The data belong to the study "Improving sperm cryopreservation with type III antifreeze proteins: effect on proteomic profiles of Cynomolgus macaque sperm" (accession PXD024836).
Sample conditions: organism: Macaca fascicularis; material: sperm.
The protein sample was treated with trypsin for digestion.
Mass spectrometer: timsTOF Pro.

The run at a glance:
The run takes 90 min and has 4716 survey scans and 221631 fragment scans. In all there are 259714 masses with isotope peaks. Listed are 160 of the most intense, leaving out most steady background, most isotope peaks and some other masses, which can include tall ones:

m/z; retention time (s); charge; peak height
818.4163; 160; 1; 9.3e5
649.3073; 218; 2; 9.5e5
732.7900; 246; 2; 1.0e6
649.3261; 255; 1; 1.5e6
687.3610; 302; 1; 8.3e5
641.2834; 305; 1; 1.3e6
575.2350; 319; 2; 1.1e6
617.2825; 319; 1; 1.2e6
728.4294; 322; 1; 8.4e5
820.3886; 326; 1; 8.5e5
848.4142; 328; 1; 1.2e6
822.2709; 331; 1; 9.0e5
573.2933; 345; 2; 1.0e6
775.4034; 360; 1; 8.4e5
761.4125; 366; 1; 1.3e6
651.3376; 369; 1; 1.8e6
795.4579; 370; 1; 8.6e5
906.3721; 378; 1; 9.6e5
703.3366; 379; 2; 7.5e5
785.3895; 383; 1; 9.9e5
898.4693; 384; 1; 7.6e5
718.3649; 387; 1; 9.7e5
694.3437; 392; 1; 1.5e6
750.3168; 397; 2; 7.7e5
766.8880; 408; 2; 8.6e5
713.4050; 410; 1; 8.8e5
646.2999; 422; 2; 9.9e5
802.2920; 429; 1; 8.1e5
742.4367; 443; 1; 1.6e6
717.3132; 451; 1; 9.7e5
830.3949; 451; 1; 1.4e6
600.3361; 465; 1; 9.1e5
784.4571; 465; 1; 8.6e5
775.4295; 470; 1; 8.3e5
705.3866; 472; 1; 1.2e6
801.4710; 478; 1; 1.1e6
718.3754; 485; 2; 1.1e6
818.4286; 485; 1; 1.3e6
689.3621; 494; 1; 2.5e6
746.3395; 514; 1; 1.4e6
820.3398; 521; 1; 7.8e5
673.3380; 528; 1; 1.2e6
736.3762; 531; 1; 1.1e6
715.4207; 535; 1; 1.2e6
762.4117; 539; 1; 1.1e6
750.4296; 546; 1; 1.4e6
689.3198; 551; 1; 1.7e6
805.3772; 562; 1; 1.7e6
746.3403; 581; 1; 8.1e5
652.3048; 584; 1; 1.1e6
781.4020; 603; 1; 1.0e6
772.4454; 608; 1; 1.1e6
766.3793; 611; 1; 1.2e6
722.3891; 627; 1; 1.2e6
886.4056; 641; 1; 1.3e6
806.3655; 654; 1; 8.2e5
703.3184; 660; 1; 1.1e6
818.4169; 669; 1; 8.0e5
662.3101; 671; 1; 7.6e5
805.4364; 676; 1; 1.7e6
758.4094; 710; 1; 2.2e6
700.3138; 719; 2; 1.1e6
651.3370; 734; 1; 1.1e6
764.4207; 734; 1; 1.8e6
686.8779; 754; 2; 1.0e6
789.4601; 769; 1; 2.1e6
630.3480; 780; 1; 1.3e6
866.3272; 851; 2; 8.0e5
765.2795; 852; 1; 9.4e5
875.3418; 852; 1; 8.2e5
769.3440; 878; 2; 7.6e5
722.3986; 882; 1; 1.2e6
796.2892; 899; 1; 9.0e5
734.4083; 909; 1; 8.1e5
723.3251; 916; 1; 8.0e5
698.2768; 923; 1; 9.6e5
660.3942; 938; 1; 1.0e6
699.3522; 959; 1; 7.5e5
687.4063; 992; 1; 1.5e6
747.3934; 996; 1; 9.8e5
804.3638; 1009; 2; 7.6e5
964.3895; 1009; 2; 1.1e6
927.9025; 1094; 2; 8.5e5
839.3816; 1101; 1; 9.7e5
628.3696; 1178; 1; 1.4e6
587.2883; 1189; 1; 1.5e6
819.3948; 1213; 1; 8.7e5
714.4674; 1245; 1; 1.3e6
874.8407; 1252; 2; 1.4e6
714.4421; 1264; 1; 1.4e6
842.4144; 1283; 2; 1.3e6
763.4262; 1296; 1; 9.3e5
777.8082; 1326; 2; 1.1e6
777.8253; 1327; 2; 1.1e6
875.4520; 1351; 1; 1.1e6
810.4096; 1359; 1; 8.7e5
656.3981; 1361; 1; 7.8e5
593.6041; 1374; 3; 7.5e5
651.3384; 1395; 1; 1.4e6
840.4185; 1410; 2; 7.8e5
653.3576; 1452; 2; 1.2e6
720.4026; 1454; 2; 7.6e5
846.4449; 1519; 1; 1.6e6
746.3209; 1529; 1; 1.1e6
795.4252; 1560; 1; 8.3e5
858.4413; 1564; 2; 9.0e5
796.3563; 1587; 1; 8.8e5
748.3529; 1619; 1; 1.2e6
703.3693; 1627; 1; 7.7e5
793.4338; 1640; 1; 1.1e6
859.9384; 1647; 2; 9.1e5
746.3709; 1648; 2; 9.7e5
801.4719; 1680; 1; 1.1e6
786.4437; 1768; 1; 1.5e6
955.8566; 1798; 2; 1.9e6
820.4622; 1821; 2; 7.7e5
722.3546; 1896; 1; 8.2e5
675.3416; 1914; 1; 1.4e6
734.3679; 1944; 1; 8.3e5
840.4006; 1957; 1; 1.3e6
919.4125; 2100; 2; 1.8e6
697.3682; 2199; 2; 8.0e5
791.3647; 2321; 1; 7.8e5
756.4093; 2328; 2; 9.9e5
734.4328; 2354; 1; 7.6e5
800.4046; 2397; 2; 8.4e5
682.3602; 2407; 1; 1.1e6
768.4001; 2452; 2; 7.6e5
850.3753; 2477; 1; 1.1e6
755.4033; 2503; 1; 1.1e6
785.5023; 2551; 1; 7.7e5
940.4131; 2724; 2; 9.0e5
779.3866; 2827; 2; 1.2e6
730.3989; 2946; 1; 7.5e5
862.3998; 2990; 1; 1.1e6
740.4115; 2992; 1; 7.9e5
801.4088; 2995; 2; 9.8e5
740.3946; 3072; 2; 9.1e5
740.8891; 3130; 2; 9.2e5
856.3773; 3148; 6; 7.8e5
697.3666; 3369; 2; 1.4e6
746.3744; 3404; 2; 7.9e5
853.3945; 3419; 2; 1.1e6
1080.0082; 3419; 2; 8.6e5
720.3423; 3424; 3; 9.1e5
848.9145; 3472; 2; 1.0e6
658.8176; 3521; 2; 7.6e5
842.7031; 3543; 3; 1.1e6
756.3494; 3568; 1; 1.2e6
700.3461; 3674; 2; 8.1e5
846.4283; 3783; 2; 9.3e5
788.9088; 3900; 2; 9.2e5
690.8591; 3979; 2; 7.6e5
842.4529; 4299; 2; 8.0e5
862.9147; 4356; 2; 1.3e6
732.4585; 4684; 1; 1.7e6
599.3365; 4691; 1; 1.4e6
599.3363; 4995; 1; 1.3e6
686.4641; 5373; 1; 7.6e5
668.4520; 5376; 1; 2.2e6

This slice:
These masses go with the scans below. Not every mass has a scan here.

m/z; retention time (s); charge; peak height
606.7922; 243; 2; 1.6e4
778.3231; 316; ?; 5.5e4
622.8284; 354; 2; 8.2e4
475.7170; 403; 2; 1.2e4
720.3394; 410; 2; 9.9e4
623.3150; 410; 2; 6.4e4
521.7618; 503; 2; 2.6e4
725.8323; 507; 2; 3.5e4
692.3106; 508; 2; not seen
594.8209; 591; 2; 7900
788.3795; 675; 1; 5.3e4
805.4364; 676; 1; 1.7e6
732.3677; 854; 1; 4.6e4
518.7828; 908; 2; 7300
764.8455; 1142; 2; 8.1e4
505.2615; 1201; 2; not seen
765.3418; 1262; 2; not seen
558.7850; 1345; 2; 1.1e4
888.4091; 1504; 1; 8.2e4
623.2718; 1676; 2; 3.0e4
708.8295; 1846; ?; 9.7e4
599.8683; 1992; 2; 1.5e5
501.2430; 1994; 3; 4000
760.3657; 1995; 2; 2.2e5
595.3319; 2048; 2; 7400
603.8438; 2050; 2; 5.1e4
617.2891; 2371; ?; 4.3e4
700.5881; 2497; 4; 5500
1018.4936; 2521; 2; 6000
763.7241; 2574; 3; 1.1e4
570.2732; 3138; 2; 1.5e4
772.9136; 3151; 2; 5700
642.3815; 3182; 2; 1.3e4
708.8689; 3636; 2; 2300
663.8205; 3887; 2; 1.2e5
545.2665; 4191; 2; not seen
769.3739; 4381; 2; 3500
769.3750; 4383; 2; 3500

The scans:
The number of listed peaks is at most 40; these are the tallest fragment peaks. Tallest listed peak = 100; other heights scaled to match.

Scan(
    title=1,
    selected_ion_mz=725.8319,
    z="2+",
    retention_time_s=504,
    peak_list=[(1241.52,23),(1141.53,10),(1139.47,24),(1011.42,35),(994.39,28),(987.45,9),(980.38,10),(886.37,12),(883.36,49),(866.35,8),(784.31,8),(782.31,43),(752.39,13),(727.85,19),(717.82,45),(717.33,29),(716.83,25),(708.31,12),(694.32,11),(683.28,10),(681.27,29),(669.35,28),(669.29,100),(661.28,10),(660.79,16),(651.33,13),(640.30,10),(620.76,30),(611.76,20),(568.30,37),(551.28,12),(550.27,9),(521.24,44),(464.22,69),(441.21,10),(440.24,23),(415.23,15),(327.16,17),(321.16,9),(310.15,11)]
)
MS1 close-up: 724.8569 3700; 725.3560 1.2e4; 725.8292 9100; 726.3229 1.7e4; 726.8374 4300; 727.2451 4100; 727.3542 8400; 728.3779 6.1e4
Possible peptides: no confident match

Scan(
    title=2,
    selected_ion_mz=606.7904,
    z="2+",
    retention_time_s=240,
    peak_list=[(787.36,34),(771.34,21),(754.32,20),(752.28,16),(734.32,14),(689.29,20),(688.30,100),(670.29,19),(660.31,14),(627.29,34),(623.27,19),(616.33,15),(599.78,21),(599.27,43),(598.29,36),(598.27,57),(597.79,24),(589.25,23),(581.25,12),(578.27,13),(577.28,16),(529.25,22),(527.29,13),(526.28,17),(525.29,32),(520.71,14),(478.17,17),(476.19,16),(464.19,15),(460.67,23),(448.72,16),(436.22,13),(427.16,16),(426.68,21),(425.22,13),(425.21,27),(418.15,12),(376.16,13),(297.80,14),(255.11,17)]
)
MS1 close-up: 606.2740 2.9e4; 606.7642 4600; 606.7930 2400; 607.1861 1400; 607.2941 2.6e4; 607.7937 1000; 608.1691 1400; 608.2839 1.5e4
Possible peptides:
* RGEVMDVHNR: 60%
What each peak is: y4 = 525.29 | b6 = 688.30 | b7 = 787.36 | y6-NH3 = 754.32 | b4-NH3 = 425.21 | b6-H2O = 670.29 | precursor-H2O++ = 597.79 | precursor-NH3++ = 598.29

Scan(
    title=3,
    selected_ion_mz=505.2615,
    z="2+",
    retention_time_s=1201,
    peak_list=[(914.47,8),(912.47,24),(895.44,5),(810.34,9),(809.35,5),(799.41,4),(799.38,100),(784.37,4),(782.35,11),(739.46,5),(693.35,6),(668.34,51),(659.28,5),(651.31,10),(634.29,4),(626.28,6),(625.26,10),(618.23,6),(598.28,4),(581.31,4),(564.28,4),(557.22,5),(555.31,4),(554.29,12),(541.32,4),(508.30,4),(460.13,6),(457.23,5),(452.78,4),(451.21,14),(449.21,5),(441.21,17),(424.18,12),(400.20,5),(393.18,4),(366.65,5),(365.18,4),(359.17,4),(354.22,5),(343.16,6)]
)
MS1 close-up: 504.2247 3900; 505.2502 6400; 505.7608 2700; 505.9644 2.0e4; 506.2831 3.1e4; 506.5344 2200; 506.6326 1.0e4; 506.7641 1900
Possible peptides:
* PIMNLHER: 98%
What each peak is: y3 = 441.21 | y4 = 554.29 | y5 = 668.34 | y6 = 799.38 | y6++ = 400.20 | y7 = 912.47 | y3-NH3 = 424.18 | y5-NH3 = 651.31 | y6-NH3 = 782.35 | y7-NH3 = 895.44 | internal IMN = 359.17

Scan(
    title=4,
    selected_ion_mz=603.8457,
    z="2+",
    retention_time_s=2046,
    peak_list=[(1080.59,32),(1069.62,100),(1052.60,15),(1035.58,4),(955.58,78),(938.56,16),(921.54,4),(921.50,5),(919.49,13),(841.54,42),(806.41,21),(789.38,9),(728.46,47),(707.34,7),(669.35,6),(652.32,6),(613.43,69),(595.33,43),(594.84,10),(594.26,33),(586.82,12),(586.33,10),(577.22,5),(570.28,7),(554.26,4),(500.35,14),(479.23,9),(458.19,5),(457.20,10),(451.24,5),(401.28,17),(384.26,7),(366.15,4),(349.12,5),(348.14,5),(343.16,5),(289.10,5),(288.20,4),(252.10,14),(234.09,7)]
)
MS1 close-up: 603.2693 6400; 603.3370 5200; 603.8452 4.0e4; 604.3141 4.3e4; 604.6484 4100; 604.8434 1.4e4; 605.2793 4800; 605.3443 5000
Possible peptides:
* HNNLDLVIIR: 99%
What each peak is: y2 = 288.20 | y3 = 401.28 | y4 = 500.35 | y5 = 613.43 | y6 = 728.46 | y7 = 841.54 | y8 = 955.58 | y9 = 1069.62 | b2 = 252.10 | b3 = 366.15 | b4 = 479.23 | b5 = 594.26 | b6 = 707.34 | b7 = 806.41 | b8 = 919.49 | y3-NH3 = 384.26 | y8-NH3 = 938.56 | y9-NH3 = 1052.60 | b2-H2O = 234.09 | b3-H2O = 348.14 | b3-NH3 = 349.12 | b5-NH3 = 577.22 | b7-NH3 = 789.38 | b8-H2O++ = 451.24 | precursor-H2O++ = 594.84 | precursor-NH3++ = 595.33 | internal NLD = 343.16 | internal NNLD = 457.20

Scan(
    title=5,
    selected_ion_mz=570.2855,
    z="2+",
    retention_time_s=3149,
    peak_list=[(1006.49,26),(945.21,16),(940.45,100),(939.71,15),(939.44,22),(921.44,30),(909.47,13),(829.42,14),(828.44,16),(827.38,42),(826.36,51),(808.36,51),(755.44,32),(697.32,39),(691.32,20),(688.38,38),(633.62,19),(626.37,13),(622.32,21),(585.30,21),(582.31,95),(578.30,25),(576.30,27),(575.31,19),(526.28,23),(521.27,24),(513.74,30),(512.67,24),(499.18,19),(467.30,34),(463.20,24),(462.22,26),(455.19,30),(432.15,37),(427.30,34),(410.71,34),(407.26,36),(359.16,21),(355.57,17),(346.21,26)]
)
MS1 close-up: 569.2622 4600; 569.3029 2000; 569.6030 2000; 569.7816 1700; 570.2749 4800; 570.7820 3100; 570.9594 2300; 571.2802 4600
Possible peptides:
* SLLEDMIYR: 99%
What each peak is: y4 = 582.31 | y5 = 697.32 | y6 = 826.36 | y7 = 939.44 | y6-H2O = 808.36 | y7-H2O = 921.44

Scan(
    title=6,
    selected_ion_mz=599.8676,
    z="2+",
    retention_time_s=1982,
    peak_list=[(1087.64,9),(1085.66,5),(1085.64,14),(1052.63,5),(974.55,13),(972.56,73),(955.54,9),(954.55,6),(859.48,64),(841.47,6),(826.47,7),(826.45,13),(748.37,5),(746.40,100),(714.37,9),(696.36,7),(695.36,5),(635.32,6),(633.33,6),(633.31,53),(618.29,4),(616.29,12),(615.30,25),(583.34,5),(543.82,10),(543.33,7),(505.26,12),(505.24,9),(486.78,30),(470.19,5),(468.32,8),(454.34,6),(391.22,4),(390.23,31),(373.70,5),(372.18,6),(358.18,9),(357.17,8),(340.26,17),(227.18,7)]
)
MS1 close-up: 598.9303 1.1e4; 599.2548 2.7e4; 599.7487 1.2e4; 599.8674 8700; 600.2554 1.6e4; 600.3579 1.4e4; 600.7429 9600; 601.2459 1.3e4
Possible peptides:
* LLLLLQDKDK: 99%
What each peak is: y3 = 390.23 | y4 = 505.26 | y5 = 633.31 | y6 = 746.40 | y6++ = 373.70 | y7 = 859.48 | y8 = 972.56 | y8++ = 486.78 | y9 = 1085.66 | y9++ = 543.33 | b2 = 227.18 | b3 = 340.26 | b9 = 1052.63 | y5-H2O = 615.30 | y5-NH3 = 616.29 | y7-H2O = 841.47 | y8-H2O = 954.55 | y8-NH3 = 955.54 | internal LQD = 357.17 | internal QDK = 372.18

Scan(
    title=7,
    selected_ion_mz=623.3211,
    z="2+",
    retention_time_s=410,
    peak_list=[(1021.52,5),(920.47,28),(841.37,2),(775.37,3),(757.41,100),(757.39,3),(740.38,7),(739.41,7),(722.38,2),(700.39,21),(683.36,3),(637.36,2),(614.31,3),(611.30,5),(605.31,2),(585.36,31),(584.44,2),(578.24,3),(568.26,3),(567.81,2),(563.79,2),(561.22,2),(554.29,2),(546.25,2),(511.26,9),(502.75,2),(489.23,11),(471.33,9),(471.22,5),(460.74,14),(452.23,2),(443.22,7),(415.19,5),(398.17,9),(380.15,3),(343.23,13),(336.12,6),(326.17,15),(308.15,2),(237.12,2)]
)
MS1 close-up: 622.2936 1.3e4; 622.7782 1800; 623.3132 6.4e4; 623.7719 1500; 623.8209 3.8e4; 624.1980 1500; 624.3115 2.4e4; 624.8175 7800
Possible peptides:
* EITYGN(-17.03)NKPVK: 30%
* EITYGNN(-17.03)KPVK: 10%
What each peak is for the leading candidate: y3 = 343.23 | y4 = 471.33 | y5 = 585.36 | y7 = 739.41 | y7-NH3 = 722.38 | y8-NH3++ = 443.22 | b3-H2O = 326.17 | b4-H2O = 489.23 | b5-H2O = 546.25 | precursor-H2O++ = 614.31

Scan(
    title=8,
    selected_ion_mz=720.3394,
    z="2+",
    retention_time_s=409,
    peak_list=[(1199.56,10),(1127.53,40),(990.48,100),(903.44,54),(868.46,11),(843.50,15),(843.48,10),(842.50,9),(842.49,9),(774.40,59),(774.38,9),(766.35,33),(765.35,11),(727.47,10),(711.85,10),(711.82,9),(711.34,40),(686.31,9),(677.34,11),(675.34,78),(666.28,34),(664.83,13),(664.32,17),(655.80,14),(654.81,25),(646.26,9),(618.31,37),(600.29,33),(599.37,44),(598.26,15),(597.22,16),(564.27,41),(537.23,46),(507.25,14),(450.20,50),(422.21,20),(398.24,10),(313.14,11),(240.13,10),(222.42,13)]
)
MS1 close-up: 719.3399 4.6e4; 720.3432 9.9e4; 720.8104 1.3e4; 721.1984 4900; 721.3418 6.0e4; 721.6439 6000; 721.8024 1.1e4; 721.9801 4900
Possible peptides:
* (+42.01)-AQAHSEVGPSTSAR: 90%
What each peak is: y6 = 618.31 | y7 = 675.34 | y8 = 774.40 | y9 = 903.44 | y10 = 990.48 | y11 = 1127.53 | y11++ = 564.27 | b3 = 313.14 | b4 = 450.20 | b5 = 537.23 | b6 = 666.28 | y13-H2O++ = 654.81 | precursor-H2O++ = 711.34 | precursor-NH3++ = 711.82

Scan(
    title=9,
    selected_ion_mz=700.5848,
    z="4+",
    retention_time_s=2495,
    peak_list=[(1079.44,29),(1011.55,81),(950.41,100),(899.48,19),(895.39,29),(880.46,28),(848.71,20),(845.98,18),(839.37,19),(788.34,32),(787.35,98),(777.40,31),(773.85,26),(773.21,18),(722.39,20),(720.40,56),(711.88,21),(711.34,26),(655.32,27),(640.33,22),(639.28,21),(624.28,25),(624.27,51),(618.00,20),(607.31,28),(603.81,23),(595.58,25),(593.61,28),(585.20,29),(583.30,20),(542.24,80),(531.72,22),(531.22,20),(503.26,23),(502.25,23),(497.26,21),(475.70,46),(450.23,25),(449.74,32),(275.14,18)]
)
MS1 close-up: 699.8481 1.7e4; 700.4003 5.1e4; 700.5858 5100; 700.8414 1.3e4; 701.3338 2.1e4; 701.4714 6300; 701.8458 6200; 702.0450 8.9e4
Possible peptides:
* YKPSHLATLPESLDPAEYDT(-18.01)SPETR: 15%
* YKPSHLATLPESLDPAEYDTS(-18.01)PETR: 10%
* YKPSHLATLPESLDPAEYD(-18.01)TSPETR: 10%
What each peak is for the leading candidate: y4 = 502.25 | y7 = 787.35 | y8 = 950.41 | y8++ = 475.70 | y9 = 1079.44 | y11++ = 624.28 | b8++ = 449.74 | b9 = 1011.55 | y9-H2O++ = 531.22 | y9-NH3++ = 531.72 | b2-NH3 = 275.14 | b8-H2O = 880.46 | internal PESLD = 542.24 | internal PSHLAT = 607.31

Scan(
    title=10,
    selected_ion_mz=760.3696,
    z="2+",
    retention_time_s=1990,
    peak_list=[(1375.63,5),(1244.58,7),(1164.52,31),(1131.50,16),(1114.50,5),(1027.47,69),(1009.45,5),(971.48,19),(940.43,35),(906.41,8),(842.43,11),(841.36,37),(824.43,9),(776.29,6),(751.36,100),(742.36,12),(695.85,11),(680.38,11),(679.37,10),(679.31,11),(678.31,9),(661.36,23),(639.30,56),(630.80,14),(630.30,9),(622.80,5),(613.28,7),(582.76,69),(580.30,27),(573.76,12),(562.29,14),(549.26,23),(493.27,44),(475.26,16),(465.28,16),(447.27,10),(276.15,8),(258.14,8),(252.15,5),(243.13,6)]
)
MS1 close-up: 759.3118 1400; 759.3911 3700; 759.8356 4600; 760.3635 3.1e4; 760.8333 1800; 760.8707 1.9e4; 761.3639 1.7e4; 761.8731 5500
Possible peptides:
* EILHSVYEC(+57.02)IEK: 99%
What each peak is: y2 = 276.15 | y4 = 549.26 | y5 = 678.31 | y6 = 841.36 | y7 = 940.43 | y8 = 1027.47 | y9 = 1164.52 | y9++ = 582.76 | y10++ = 639.30 | y11++ = 695.85 | b2 = 243.13 | b4 = 493.27 | b5 = 580.30 | b6 = 679.37 | b7 = 842.43 | b8 = 971.48 | b9 = 1131.50 | b10 = 1244.58 | b10++ = 622.80 | y2-H2O = 258.14 | y8-H2O = 1009.45 | y9-H2O++ = 573.76 | y10-H2O++ = 630.30 | b4-H2O = 475.26 | b5-H2O = 562.29 | b6-H2O = 661.36 | b7-H2O = 824.43 | a4 = 465.28 | precursor-H2O++ = 751.36 | y10-H2O++ isotope = 630.80

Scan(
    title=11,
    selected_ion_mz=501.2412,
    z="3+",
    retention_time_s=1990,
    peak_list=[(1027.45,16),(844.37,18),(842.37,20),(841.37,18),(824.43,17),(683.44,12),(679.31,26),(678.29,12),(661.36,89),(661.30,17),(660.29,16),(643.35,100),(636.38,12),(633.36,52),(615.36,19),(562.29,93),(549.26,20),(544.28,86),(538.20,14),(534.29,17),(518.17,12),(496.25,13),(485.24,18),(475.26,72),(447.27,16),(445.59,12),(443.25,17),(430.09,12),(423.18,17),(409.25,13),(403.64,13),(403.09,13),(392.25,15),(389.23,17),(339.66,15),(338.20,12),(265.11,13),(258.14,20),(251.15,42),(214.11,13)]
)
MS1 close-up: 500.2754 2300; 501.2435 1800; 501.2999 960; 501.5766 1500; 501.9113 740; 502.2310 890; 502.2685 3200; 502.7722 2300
Against scan 10, the neutral mass is about 18.02 Da lighter. Shared peaks include that scan's y4, y5, y6 and y8. Shifted by that mass: that scan's b5 to 562.29, b6 to 661.36.
Possible peptides:
* (-18.01)-EILHSVYEC(+57.02)IEK: 75%
What each peak is: y3 = 389.23 | y4 = 549.26 | y5 = 678.29 | y5++ = 339.66 | y6 = 841.37 | y8 = 1027.45 | b3 = 338.20 | b4 = 475.26 | b5 = 562.29 | b6 = 661.36 | b7 = 824.43 | y2-H2O = 258.14 | y5-H2O = 660.29 | b5-H2O = 544.28 | b6-H2O = 643.35 | a4 = 447.27 | a6 = 633.36

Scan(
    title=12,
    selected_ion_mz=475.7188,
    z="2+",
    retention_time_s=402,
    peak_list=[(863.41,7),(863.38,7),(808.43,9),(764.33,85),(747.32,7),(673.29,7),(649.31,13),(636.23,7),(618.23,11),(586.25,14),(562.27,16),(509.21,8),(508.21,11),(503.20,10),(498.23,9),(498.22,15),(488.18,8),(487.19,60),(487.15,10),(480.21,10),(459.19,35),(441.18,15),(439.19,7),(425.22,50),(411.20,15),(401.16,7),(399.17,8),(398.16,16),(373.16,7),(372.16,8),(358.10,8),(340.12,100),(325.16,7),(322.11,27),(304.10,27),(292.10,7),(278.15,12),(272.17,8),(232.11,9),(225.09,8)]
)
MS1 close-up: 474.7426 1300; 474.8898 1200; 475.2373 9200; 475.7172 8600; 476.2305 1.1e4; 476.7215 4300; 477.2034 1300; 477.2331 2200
Possible peptides:
* SVDSHFMK: 99%
What each peak is: y2 = 278.15 | y3 = 425.22 | y4 = 562.27 | y5 = 649.31 | y5++ = 325.16 | y6 = 764.33 | y7 = 863.41 | b6 = 673.29 | y6-NH3 = 747.32 | b5-H2O = 508.21 | internal DSH-H2O = 322.11 | internal DSH = 340.12 | internal SHF = 372.16 | internal VDSH = 439.19 | internal DSHF = 487.19 | internal SHFM = 503.20

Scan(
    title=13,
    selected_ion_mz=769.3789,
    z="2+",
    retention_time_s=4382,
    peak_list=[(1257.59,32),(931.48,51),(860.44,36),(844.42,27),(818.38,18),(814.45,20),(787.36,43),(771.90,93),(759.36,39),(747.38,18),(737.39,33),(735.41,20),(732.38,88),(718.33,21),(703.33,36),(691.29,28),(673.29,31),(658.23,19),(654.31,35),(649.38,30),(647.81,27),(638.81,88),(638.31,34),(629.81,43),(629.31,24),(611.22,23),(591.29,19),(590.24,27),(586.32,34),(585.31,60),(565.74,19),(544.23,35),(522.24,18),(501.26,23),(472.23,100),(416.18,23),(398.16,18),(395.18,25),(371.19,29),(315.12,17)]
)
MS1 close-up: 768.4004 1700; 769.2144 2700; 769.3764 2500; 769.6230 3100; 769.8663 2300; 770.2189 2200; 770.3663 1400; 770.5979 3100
Possible peptides:
* TLQEIFQAENTIM: 80%
What each peak is: b4 = 472.23 | b5 = 585.31 | b6 = 732.38 | b7 = 860.44 | b8 = 931.48 | y5-NH3 = 590.24 | b11-H2O = 1257.59 | internal LQE = 371.19

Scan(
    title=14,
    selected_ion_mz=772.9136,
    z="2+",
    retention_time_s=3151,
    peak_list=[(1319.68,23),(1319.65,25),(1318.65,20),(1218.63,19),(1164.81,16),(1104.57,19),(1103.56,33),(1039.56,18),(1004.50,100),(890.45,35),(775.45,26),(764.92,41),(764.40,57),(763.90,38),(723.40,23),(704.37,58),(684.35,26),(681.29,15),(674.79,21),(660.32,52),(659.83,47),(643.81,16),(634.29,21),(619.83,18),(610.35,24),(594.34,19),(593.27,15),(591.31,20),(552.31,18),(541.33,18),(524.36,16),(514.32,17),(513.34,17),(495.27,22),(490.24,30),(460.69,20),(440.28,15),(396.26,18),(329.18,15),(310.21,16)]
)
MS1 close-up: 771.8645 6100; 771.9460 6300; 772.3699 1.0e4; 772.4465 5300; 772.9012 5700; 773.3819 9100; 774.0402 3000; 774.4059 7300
Possible peptides:
* ILTNVNWTLVEDK: 90%
What each peak is: y4 = 490.24 | y6 = 704.37 | y7 = 890.45 | y8 = 1004.50 | y9 = 1103.56 | y11 = 1318.65 | y11++ = 659.83 | b5 = 541.33 | b3-H2O = 310.21 | a5 = 513.34 | precursor-H2O++ = 763.90 | precursor-NH3++ = 764.40 | internal LTN = 329.18 | y11 isotope = 1319.65

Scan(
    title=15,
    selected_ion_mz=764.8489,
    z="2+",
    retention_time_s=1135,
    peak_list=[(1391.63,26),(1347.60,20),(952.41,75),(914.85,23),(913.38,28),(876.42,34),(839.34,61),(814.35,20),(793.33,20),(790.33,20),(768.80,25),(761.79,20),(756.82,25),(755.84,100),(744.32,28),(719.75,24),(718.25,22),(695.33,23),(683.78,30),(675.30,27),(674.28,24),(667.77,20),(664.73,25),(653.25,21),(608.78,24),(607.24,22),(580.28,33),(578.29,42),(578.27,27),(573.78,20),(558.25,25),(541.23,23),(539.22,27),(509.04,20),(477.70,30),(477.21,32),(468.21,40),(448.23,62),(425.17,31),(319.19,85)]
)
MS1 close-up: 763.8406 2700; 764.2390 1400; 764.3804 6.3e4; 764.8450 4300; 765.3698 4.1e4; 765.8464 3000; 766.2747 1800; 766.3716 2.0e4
Possible peptides:
* HSAENNWIEEATK: 99%
What each peak is: y3 = 319.19 | y4 = 448.23 | y7 = 876.42 | y12 = 1391.63 | b4 = 425.17 | b5 = 539.22 | b6 = 653.25 | b7 = 839.34 | b8 = 952.41 | b9++ = 541.23 | y10-NH3++ = 608.78 | b8-NH3++ = 468.21 | precursor-H2O++ = 755.84

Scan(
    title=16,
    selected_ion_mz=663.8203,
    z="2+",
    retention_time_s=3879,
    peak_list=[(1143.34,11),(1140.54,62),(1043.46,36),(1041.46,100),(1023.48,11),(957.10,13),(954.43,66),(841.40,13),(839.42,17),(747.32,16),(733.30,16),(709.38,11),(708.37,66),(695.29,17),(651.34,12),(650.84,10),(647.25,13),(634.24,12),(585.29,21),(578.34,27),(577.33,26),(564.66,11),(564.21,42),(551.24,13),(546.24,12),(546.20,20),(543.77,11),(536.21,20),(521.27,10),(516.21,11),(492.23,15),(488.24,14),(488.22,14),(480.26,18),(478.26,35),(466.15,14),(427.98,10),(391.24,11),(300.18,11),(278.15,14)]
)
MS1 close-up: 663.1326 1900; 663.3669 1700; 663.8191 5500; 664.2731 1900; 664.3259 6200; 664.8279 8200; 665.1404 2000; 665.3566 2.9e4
Possible peptides:
* SVVSDMMVSIMK: 99%
What each peak is: y2 = 278.15 | y3 = 391.24 | y4 = 478.26 | y5 = 577.33 | y6 = 708.37 | y7 = 839.42 | y8 = 954.43 | y9 = 1041.46 | y10 = 1140.54 | b5 = 488.24

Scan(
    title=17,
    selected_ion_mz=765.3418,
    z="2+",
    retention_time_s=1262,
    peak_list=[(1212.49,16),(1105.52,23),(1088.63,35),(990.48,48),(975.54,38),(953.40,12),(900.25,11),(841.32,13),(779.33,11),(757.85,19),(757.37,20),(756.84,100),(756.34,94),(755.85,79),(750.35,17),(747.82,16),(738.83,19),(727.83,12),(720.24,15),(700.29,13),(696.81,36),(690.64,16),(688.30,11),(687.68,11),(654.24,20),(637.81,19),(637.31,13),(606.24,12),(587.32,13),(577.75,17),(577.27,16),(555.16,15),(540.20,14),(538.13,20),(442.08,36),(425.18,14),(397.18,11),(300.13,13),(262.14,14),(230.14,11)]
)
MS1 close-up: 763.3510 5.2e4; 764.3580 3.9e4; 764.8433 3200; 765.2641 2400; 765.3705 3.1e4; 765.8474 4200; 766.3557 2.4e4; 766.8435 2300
Compared with scan 15, this peptide measures about 0.99 Da heavier. Shared peaks include that scan's b4. Shifted by that mass: that scan's b5 to 540.20, b6 to 654.24, b8 to 953.40.
Possible peptides:
* HSAEN(+0.98)NWIEEATK: 55%
What each peak is: y5 = 577.27 | y8 = 990.48 | y9 = 1105.52 | y12++ = 696.81 | b4 = 425.18 | b5 = 540.20 | b6 = 654.24 | b8 = 953.40 | b10++ = 606.24 | y12-NH3++ = 688.30 | a4 = 397.18 | precursor-H2O++ = 756.34 | precursor-NH3++ = 756.84

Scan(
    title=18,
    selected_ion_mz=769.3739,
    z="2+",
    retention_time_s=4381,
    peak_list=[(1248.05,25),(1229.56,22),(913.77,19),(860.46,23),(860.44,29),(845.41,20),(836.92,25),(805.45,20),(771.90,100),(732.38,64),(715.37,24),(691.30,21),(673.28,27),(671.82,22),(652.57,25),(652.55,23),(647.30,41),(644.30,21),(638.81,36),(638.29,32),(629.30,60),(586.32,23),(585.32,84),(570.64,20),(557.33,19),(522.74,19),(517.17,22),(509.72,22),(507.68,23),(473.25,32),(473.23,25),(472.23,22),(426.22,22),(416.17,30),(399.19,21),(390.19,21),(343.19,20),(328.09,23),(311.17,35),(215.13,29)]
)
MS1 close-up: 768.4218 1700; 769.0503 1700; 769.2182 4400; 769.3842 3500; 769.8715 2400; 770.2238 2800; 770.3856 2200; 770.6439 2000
Possible peptides:
* TLQEIFQAENTIM: 65%
What each peak is: b2 = 215.13 | b3 = 343.19 | b4 = 472.23 | b5 = 585.32 | b6 = 732.38 | b7 = 860.46 | b6-NH3 = 715.37 | a5 = 557.33

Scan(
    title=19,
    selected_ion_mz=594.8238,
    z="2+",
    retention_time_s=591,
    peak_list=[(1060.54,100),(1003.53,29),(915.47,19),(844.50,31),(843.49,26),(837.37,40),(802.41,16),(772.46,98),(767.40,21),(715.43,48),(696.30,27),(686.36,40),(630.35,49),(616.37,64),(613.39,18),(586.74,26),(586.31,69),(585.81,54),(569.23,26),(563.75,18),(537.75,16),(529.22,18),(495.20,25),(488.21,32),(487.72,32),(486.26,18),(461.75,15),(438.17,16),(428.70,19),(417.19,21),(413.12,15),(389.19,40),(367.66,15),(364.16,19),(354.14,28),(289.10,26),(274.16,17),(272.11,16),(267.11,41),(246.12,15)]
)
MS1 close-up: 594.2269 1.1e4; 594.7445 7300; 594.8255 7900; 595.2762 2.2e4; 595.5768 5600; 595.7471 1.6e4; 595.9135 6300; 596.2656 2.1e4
Possible peptides:
* KGC(+57.02)AGVITLNR: 99%
What each peak is: y5 = 616.37 | y6 = 715.43 | y7 = 772.46 | y8 = 843.49 | y9 = 1003.53 | y10 = 1060.54 | b4 = 417.19 | b7 = 686.36 | y4-NH3 = 486.26 | a4 = 389.19 | precursor-H2O++ = 585.81 | precursor-NH3++ = 586.31

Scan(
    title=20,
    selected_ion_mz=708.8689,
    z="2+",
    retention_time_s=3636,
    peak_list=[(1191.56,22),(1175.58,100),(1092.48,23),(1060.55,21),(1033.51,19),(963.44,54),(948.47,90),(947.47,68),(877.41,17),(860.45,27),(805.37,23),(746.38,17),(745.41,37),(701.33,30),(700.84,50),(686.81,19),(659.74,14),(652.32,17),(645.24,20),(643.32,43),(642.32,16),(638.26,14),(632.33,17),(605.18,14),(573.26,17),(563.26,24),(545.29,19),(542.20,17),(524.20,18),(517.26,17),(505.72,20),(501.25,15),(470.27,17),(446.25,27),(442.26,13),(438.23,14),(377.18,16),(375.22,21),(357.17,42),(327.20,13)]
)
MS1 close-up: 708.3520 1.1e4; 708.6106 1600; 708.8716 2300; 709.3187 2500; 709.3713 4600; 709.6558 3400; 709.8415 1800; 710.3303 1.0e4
Possible peptides:
* IQDLSDIWAEVK: 99%
What each peak is: y3 = 375.22 | y4 = 446.25 | y5 = 632.33 | y6 = 745.41 | y7 = 860.45 | y8 = 947.47 | y9 = 1060.55 | y10 = 1175.58 | y11++ = 652.32 | b3 = 357.17 | y11-H2O++ = 643.32

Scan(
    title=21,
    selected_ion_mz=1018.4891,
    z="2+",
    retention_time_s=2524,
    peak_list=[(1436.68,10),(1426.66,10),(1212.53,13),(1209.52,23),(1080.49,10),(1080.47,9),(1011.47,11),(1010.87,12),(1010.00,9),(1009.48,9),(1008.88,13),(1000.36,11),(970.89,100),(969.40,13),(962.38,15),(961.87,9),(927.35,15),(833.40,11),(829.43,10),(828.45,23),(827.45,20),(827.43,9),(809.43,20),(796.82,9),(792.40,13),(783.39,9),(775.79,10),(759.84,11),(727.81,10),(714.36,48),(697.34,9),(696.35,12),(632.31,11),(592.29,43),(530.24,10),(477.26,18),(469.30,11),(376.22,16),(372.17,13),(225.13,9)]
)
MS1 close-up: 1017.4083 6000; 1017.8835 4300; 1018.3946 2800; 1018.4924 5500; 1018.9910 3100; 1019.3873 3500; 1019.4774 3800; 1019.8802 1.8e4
Possible peptides:
* ELETQLLEQC(+57.02)TVDTSAAK: 90%
What each peak is: y4 = 376.22 | y5 = 477.26 | y6 = 592.29 | y8 = 792.40 | y10 = 1080.49 | y11 = 1209.52 | b3 = 372.17 | b6 = 714.36 | b7 = 827.45 | b6-H2O = 696.35 | b7-H2O = 809.43 | b12-H2O = 1426.66 | precursor-H2O++ = 1009.48

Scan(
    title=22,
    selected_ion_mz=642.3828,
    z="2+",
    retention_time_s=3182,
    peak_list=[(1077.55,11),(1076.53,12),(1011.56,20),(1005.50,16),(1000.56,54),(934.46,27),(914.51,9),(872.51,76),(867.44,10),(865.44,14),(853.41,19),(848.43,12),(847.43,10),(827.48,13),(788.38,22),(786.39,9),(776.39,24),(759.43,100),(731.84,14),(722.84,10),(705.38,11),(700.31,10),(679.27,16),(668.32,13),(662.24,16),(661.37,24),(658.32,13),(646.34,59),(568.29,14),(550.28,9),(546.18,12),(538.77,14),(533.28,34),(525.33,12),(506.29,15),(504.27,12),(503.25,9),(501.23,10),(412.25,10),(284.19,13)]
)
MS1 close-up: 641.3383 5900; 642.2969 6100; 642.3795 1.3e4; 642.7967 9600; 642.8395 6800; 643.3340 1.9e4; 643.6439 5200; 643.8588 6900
Possible peptides:
* VALQLLETAVAR: 90%
What each peak is: y6 = 646.34 | y7 = 759.43 | y8 = 872.51 | y9 = 1000.56 | b3 = 284.19 | b4 = 412.25 | b5 = 525.33
Probably mixed in: YSNDGAALAELEEQAASADKPNFR (4+, m/z 642.55): y4 = 533.28 | y5 = 661.37 | y6 = 776.39 | y7 = 847.43 | y8 = 934.46 | y9 = 1005.50

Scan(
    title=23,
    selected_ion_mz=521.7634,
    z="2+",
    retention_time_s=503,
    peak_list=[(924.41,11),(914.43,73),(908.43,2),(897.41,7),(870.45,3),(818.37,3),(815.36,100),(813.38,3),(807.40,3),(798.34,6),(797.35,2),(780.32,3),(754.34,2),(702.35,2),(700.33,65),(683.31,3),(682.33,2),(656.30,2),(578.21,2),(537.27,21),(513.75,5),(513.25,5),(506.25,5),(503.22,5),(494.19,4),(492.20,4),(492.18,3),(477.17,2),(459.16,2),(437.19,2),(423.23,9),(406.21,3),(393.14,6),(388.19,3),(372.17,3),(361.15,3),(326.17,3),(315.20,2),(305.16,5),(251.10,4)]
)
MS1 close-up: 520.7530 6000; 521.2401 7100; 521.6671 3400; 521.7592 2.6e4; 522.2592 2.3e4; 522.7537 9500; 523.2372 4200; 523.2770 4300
Possible peptides:
* KVDYNTFR: 99%
What each peak is: y3 = 423.23 | y4 = 537.27 | y5 = 700.33 | y6 = 815.36 | y7 = 914.43 | y2-NH3 = 305.16 | y5-H2O = 682.33 | y5-NH3 = 683.31 | y6-H2O = 797.35 | y6-NH3 = 798.34 | b3-NH3 = 326.17 | a3 = 315.20 | precursor-NH3++ = 513.25 | internal DYN = 393.14 | internal DYNT = 494.19 | precursor-NH3++ isotope = 513.75

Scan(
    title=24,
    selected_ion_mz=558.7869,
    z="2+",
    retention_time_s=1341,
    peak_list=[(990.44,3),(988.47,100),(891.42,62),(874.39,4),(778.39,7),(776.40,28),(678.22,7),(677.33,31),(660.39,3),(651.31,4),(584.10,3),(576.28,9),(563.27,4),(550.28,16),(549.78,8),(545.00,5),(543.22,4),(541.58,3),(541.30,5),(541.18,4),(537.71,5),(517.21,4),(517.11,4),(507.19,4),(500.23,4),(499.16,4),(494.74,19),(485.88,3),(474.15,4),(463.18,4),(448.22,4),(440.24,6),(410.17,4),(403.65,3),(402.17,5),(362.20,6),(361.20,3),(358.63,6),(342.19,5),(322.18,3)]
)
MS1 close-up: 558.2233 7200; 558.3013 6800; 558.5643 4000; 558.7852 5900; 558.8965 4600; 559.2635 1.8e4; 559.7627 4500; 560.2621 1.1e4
Possible peptides:
* KPDVTQSWR: 99%
What each peak is: y2 = 361.20 | y3 = 448.22 | y4 = 576.28 | y5 = 677.33 | y6 = 776.40 | y7 = 891.42 | y8 = 988.47 | y8++ = 494.74 | b4 = 440.24 | b5 = 541.30 | y7-NH3 = 874.39 | precursor-H2O++ = 549.78 | precursor-NH3++ = 550.28 | internal QSW = 402.17

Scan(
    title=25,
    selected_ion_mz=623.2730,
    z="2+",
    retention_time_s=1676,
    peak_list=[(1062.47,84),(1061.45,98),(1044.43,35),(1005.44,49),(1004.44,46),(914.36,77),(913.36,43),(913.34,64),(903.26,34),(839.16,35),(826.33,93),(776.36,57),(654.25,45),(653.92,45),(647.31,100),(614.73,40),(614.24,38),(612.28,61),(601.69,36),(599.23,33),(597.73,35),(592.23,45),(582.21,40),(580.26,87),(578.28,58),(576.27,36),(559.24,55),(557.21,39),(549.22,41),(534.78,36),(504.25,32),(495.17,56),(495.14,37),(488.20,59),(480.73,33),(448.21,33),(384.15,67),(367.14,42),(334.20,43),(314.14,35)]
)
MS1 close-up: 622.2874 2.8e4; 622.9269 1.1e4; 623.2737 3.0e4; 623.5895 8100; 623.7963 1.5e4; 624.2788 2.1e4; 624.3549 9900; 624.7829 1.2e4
Possible peptides:
* SPGDNQAQDWK: 99%
What each peak is: y4 = 576.27 | y5 = 647.31 | y8 = 1004.44 | b9 = 913.36 | y9-NH3 = 1044.43 | internal PGDN = 384.15 | y8 isotope = 1005.44

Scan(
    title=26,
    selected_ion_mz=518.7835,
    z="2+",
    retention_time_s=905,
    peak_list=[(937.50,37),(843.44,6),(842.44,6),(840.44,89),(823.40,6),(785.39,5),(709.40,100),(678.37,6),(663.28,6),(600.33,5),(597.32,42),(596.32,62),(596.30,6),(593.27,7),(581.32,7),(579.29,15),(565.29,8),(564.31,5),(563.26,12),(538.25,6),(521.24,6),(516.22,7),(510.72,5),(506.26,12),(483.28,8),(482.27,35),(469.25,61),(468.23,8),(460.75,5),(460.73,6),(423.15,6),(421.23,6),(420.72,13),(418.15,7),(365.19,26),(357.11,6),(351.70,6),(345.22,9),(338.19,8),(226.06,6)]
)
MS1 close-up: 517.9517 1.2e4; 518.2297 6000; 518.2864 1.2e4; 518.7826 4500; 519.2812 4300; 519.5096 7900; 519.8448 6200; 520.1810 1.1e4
Possible peptides:
* VPMINHLGR: 99%
What each peak is: y3 = 345.22 | y4 = 482.27 | y5 = 596.32 | y6 = 709.40 | y7 = 840.44 | y7++ = 420.72 | y8 = 937.50 | y8++ = 469.25 | y5-NH3 = 579.29 | y7-NH3 = 823.40 | y8-NH3++ = 460.75 | internal INH = 365.19 | internal PMINH = 593.27

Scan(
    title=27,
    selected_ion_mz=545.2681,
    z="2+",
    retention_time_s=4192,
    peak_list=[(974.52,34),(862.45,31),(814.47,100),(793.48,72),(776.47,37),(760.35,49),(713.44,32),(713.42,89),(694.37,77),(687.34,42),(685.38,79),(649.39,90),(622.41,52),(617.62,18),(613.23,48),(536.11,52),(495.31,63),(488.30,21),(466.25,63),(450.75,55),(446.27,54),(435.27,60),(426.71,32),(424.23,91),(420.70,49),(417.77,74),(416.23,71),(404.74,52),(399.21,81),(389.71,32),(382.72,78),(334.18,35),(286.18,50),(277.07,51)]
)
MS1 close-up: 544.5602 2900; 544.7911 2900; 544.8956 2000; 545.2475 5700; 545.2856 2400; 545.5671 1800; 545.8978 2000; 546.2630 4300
Possible peptides:
* DC(+57.02)TALLHLF: 75%
What each peak is: y3 = 416.23 | y6 = 713.44 | y7 = 814.47 | y8 = 974.52

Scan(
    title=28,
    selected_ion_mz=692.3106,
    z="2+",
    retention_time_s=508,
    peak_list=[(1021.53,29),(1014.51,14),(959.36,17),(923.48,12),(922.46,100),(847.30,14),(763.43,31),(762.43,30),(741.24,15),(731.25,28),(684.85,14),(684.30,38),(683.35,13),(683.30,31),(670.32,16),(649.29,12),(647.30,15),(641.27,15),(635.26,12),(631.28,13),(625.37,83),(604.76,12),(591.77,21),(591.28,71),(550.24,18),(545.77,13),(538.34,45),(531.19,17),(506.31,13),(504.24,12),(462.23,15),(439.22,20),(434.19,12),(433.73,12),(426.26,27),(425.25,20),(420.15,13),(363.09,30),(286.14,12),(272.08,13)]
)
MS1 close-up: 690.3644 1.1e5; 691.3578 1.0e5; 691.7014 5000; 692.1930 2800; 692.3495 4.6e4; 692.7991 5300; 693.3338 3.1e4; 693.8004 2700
Possible peptides:
* SDC(+57.02)VC(+57.02)HSLHLR: 99%
What each peak is: y4 = 538.34 | y5 = 625.37 | y6 = 762.43 | y7 = 922.46 | y8 = 1021.53 | y9++ = 591.28 | b3 = 363.09 | b8 = 959.36 | b6-H2O = 741.24 | precursor-H2O++ = 683.30

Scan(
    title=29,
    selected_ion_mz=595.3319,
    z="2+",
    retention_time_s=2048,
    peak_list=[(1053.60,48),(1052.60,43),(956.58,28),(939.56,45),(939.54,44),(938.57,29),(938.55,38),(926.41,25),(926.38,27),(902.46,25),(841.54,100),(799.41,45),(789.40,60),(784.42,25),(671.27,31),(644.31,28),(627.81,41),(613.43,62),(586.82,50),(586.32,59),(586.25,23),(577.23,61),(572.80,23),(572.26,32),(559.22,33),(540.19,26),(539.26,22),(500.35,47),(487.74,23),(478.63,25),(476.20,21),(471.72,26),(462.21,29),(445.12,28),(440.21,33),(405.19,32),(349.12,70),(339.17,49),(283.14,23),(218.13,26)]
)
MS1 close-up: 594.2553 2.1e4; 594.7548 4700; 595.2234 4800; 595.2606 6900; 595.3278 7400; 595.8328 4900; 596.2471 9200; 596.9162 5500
Compared with scan 4, this peptide measures about 17.03 Da lighter. Shared peaks include that scan's y4, y5 and y7. Shifted by that mass: that scan's b3 to 349.12, b4 to 462.21, b5 to 577.23, b7 to 789.40, b8 to 902.46.
Possible peptides:
* HNN(-17.03)LDLVIIR: 75%
What each peak is: y4 = 500.35 | y5 = 613.43 | y7 = 841.54 | y8 = 938.57 | y9 = 1052.60 | b3 = 349.12 | b4 = 462.21 | b5 = 577.23 | b7 = 789.40 | b8 = 902.46 | b5-H2O = 559.22 | precursor-H2O++ = 586.32 | precursor-NH3++ = 586.82 | y9 isotope = 1053.60

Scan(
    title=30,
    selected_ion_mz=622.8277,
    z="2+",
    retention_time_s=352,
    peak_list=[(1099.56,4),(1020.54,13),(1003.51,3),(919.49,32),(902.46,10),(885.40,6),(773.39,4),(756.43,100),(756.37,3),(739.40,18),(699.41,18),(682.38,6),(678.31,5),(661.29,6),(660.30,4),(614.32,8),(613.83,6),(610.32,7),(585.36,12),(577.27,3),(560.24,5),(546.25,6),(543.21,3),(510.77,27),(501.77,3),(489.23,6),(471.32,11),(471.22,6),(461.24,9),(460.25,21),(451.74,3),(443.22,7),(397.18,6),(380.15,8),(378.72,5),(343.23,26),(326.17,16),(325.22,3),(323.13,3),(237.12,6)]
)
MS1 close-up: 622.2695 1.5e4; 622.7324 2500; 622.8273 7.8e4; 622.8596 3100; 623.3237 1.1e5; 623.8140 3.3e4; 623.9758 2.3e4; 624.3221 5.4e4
Possible peptides:
* (-18.01)-EITYGNNKPVK: 75%
What each peak is: y3 = 343.23 | y4 = 471.32 | y5 = 585.36 | y6 = 699.41 | y7 = 756.43 | y7++ = 378.72 | y8 = 919.49 | y8++ = 460.25 | y9 = 1020.54 | y9++ = 510.77 | b3 = 326.17 | b4 = 489.23 | b5 = 546.25 | y3-H2O = 325.22 | y6-NH3 = 682.38 | y7-NH3 = 739.40 | y8-NH3 = 902.46 | y8-NH3++ = 451.74 | y9-NH3 = 1003.51 | y9-H2O++ = 501.77 | b4-H2O = 471.22 | b8-NH3 = 885.40 | precursor-H2O++ = 613.83 | precursor-NH3++ = 614.32

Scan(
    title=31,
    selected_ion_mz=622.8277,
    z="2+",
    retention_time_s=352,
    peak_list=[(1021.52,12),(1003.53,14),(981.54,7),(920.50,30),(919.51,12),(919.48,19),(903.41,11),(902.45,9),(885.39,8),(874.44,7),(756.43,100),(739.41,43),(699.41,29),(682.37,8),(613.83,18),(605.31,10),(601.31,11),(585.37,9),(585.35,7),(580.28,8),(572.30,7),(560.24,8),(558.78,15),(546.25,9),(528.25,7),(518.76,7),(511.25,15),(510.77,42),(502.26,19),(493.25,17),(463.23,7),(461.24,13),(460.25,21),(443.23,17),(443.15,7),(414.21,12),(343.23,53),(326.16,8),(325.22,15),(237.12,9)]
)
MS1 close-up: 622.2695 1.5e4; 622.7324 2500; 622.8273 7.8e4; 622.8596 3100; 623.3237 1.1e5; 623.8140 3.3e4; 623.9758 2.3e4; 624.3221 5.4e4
Possible peptides:
* E(-18.01)ITYGNNKPVK: 80%
What each peak is: y3 = 343.23 | y5 = 585.37 | y6 = 699.41 | y7 = 756.43 | y8 = 919.48 | y8++ = 460.25 | y9++ = 510.77 | b5 = 546.25 | y3-H2O = 325.22 | y6-NH3 = 682.37 | y7-NH3 = 739.41 | y9-NH3++ = 502.26 | b8-NH3 = 885.39 | precursor-H2O++ = 613.83

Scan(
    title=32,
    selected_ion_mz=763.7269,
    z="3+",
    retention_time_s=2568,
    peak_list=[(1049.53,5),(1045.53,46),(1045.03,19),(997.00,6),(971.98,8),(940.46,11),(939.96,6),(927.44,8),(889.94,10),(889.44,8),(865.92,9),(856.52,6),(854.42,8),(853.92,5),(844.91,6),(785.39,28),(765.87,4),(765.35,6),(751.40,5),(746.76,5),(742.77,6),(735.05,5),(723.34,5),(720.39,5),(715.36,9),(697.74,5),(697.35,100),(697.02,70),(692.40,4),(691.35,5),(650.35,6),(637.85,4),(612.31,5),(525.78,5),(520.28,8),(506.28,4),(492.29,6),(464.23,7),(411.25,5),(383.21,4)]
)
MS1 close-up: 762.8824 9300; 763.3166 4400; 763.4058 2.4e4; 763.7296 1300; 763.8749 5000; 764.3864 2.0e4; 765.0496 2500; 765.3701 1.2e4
Possible peptides:
* SLPITAHPEVFGLHENADITK: 90%
What each peak is: y8 = 927.44 | y8++ = 464.23 | y14++ = 785.39 | y15++ = 853.92 | y16++ = 889.44 | y17++ = 939.96 | y19++ = 1045.03 | y19+++ = 697.02 | b4 = 411.25 | y15-H2O++ = 844.91 | y19+++ isotope = 697.35 | y15++ isotope = 854.42 | y16++ isotope = 889.94 | y17++ isotope = 940.46 | y19++ isotope = 1045.53

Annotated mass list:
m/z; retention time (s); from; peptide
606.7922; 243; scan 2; RGEVMDVHNR (uncertain)
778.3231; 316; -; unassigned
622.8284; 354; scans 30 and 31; E(-18.01)ITYGNNKPVK (uncertain)
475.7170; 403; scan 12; SVDSHFMK
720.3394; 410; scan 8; (+42.01)-AQAHSEVGPSTSAR
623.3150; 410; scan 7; EITYGN(-17.03)NKPVK (only a guess)
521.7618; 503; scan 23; KVDYNTFR
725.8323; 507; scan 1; unassigned
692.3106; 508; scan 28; SDC(+57.02)VC(+57.02)HSLHLR
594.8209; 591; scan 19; KGC(+57.02)AGVITLNR
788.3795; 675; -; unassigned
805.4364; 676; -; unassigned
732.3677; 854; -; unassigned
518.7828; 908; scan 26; VPMINHLGR
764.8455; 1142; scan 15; HSAENNWIEEATK
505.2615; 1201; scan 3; PIMNLHER
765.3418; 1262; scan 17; HSAEN(+0.98)NWIEEATK (uncertain)
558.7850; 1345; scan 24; KPDVTQSWR
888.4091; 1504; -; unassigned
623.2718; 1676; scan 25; SPGDNQAQDWK
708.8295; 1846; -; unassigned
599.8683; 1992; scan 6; LLLLLQDKDK
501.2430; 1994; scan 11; (-18.01)-EILHSVYEC(+57.02)IEK (uncertain)
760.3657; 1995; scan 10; EILHSVYEC(+57.02)IEK
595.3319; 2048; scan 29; HNN(-17.03)LDLVIIR (uncertain)
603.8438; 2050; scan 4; HNNLDLVIIR
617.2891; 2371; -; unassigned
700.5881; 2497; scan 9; YKPSHLATLPESLDPAEYDT(-18.01)SPETR (only a guess)
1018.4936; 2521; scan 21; ELETQLLEQC(+57.02)TVDTSAAK
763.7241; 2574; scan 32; SLPITAHPEVFGLHENADITK
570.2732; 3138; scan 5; SLLEDMIYR
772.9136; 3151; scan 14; ILTNVNWTLVEDK
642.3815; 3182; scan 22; VALQLLETAVAR
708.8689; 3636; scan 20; IQDLSDIWAEVK
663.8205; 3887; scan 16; SVVSDMMVSIMK
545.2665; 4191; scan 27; DC(+57.02)TALLHLF (uncertain)
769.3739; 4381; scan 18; TLQEIFQAENTIM (uncertain)
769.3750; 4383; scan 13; TLQEIFQAENTIM (uncertain)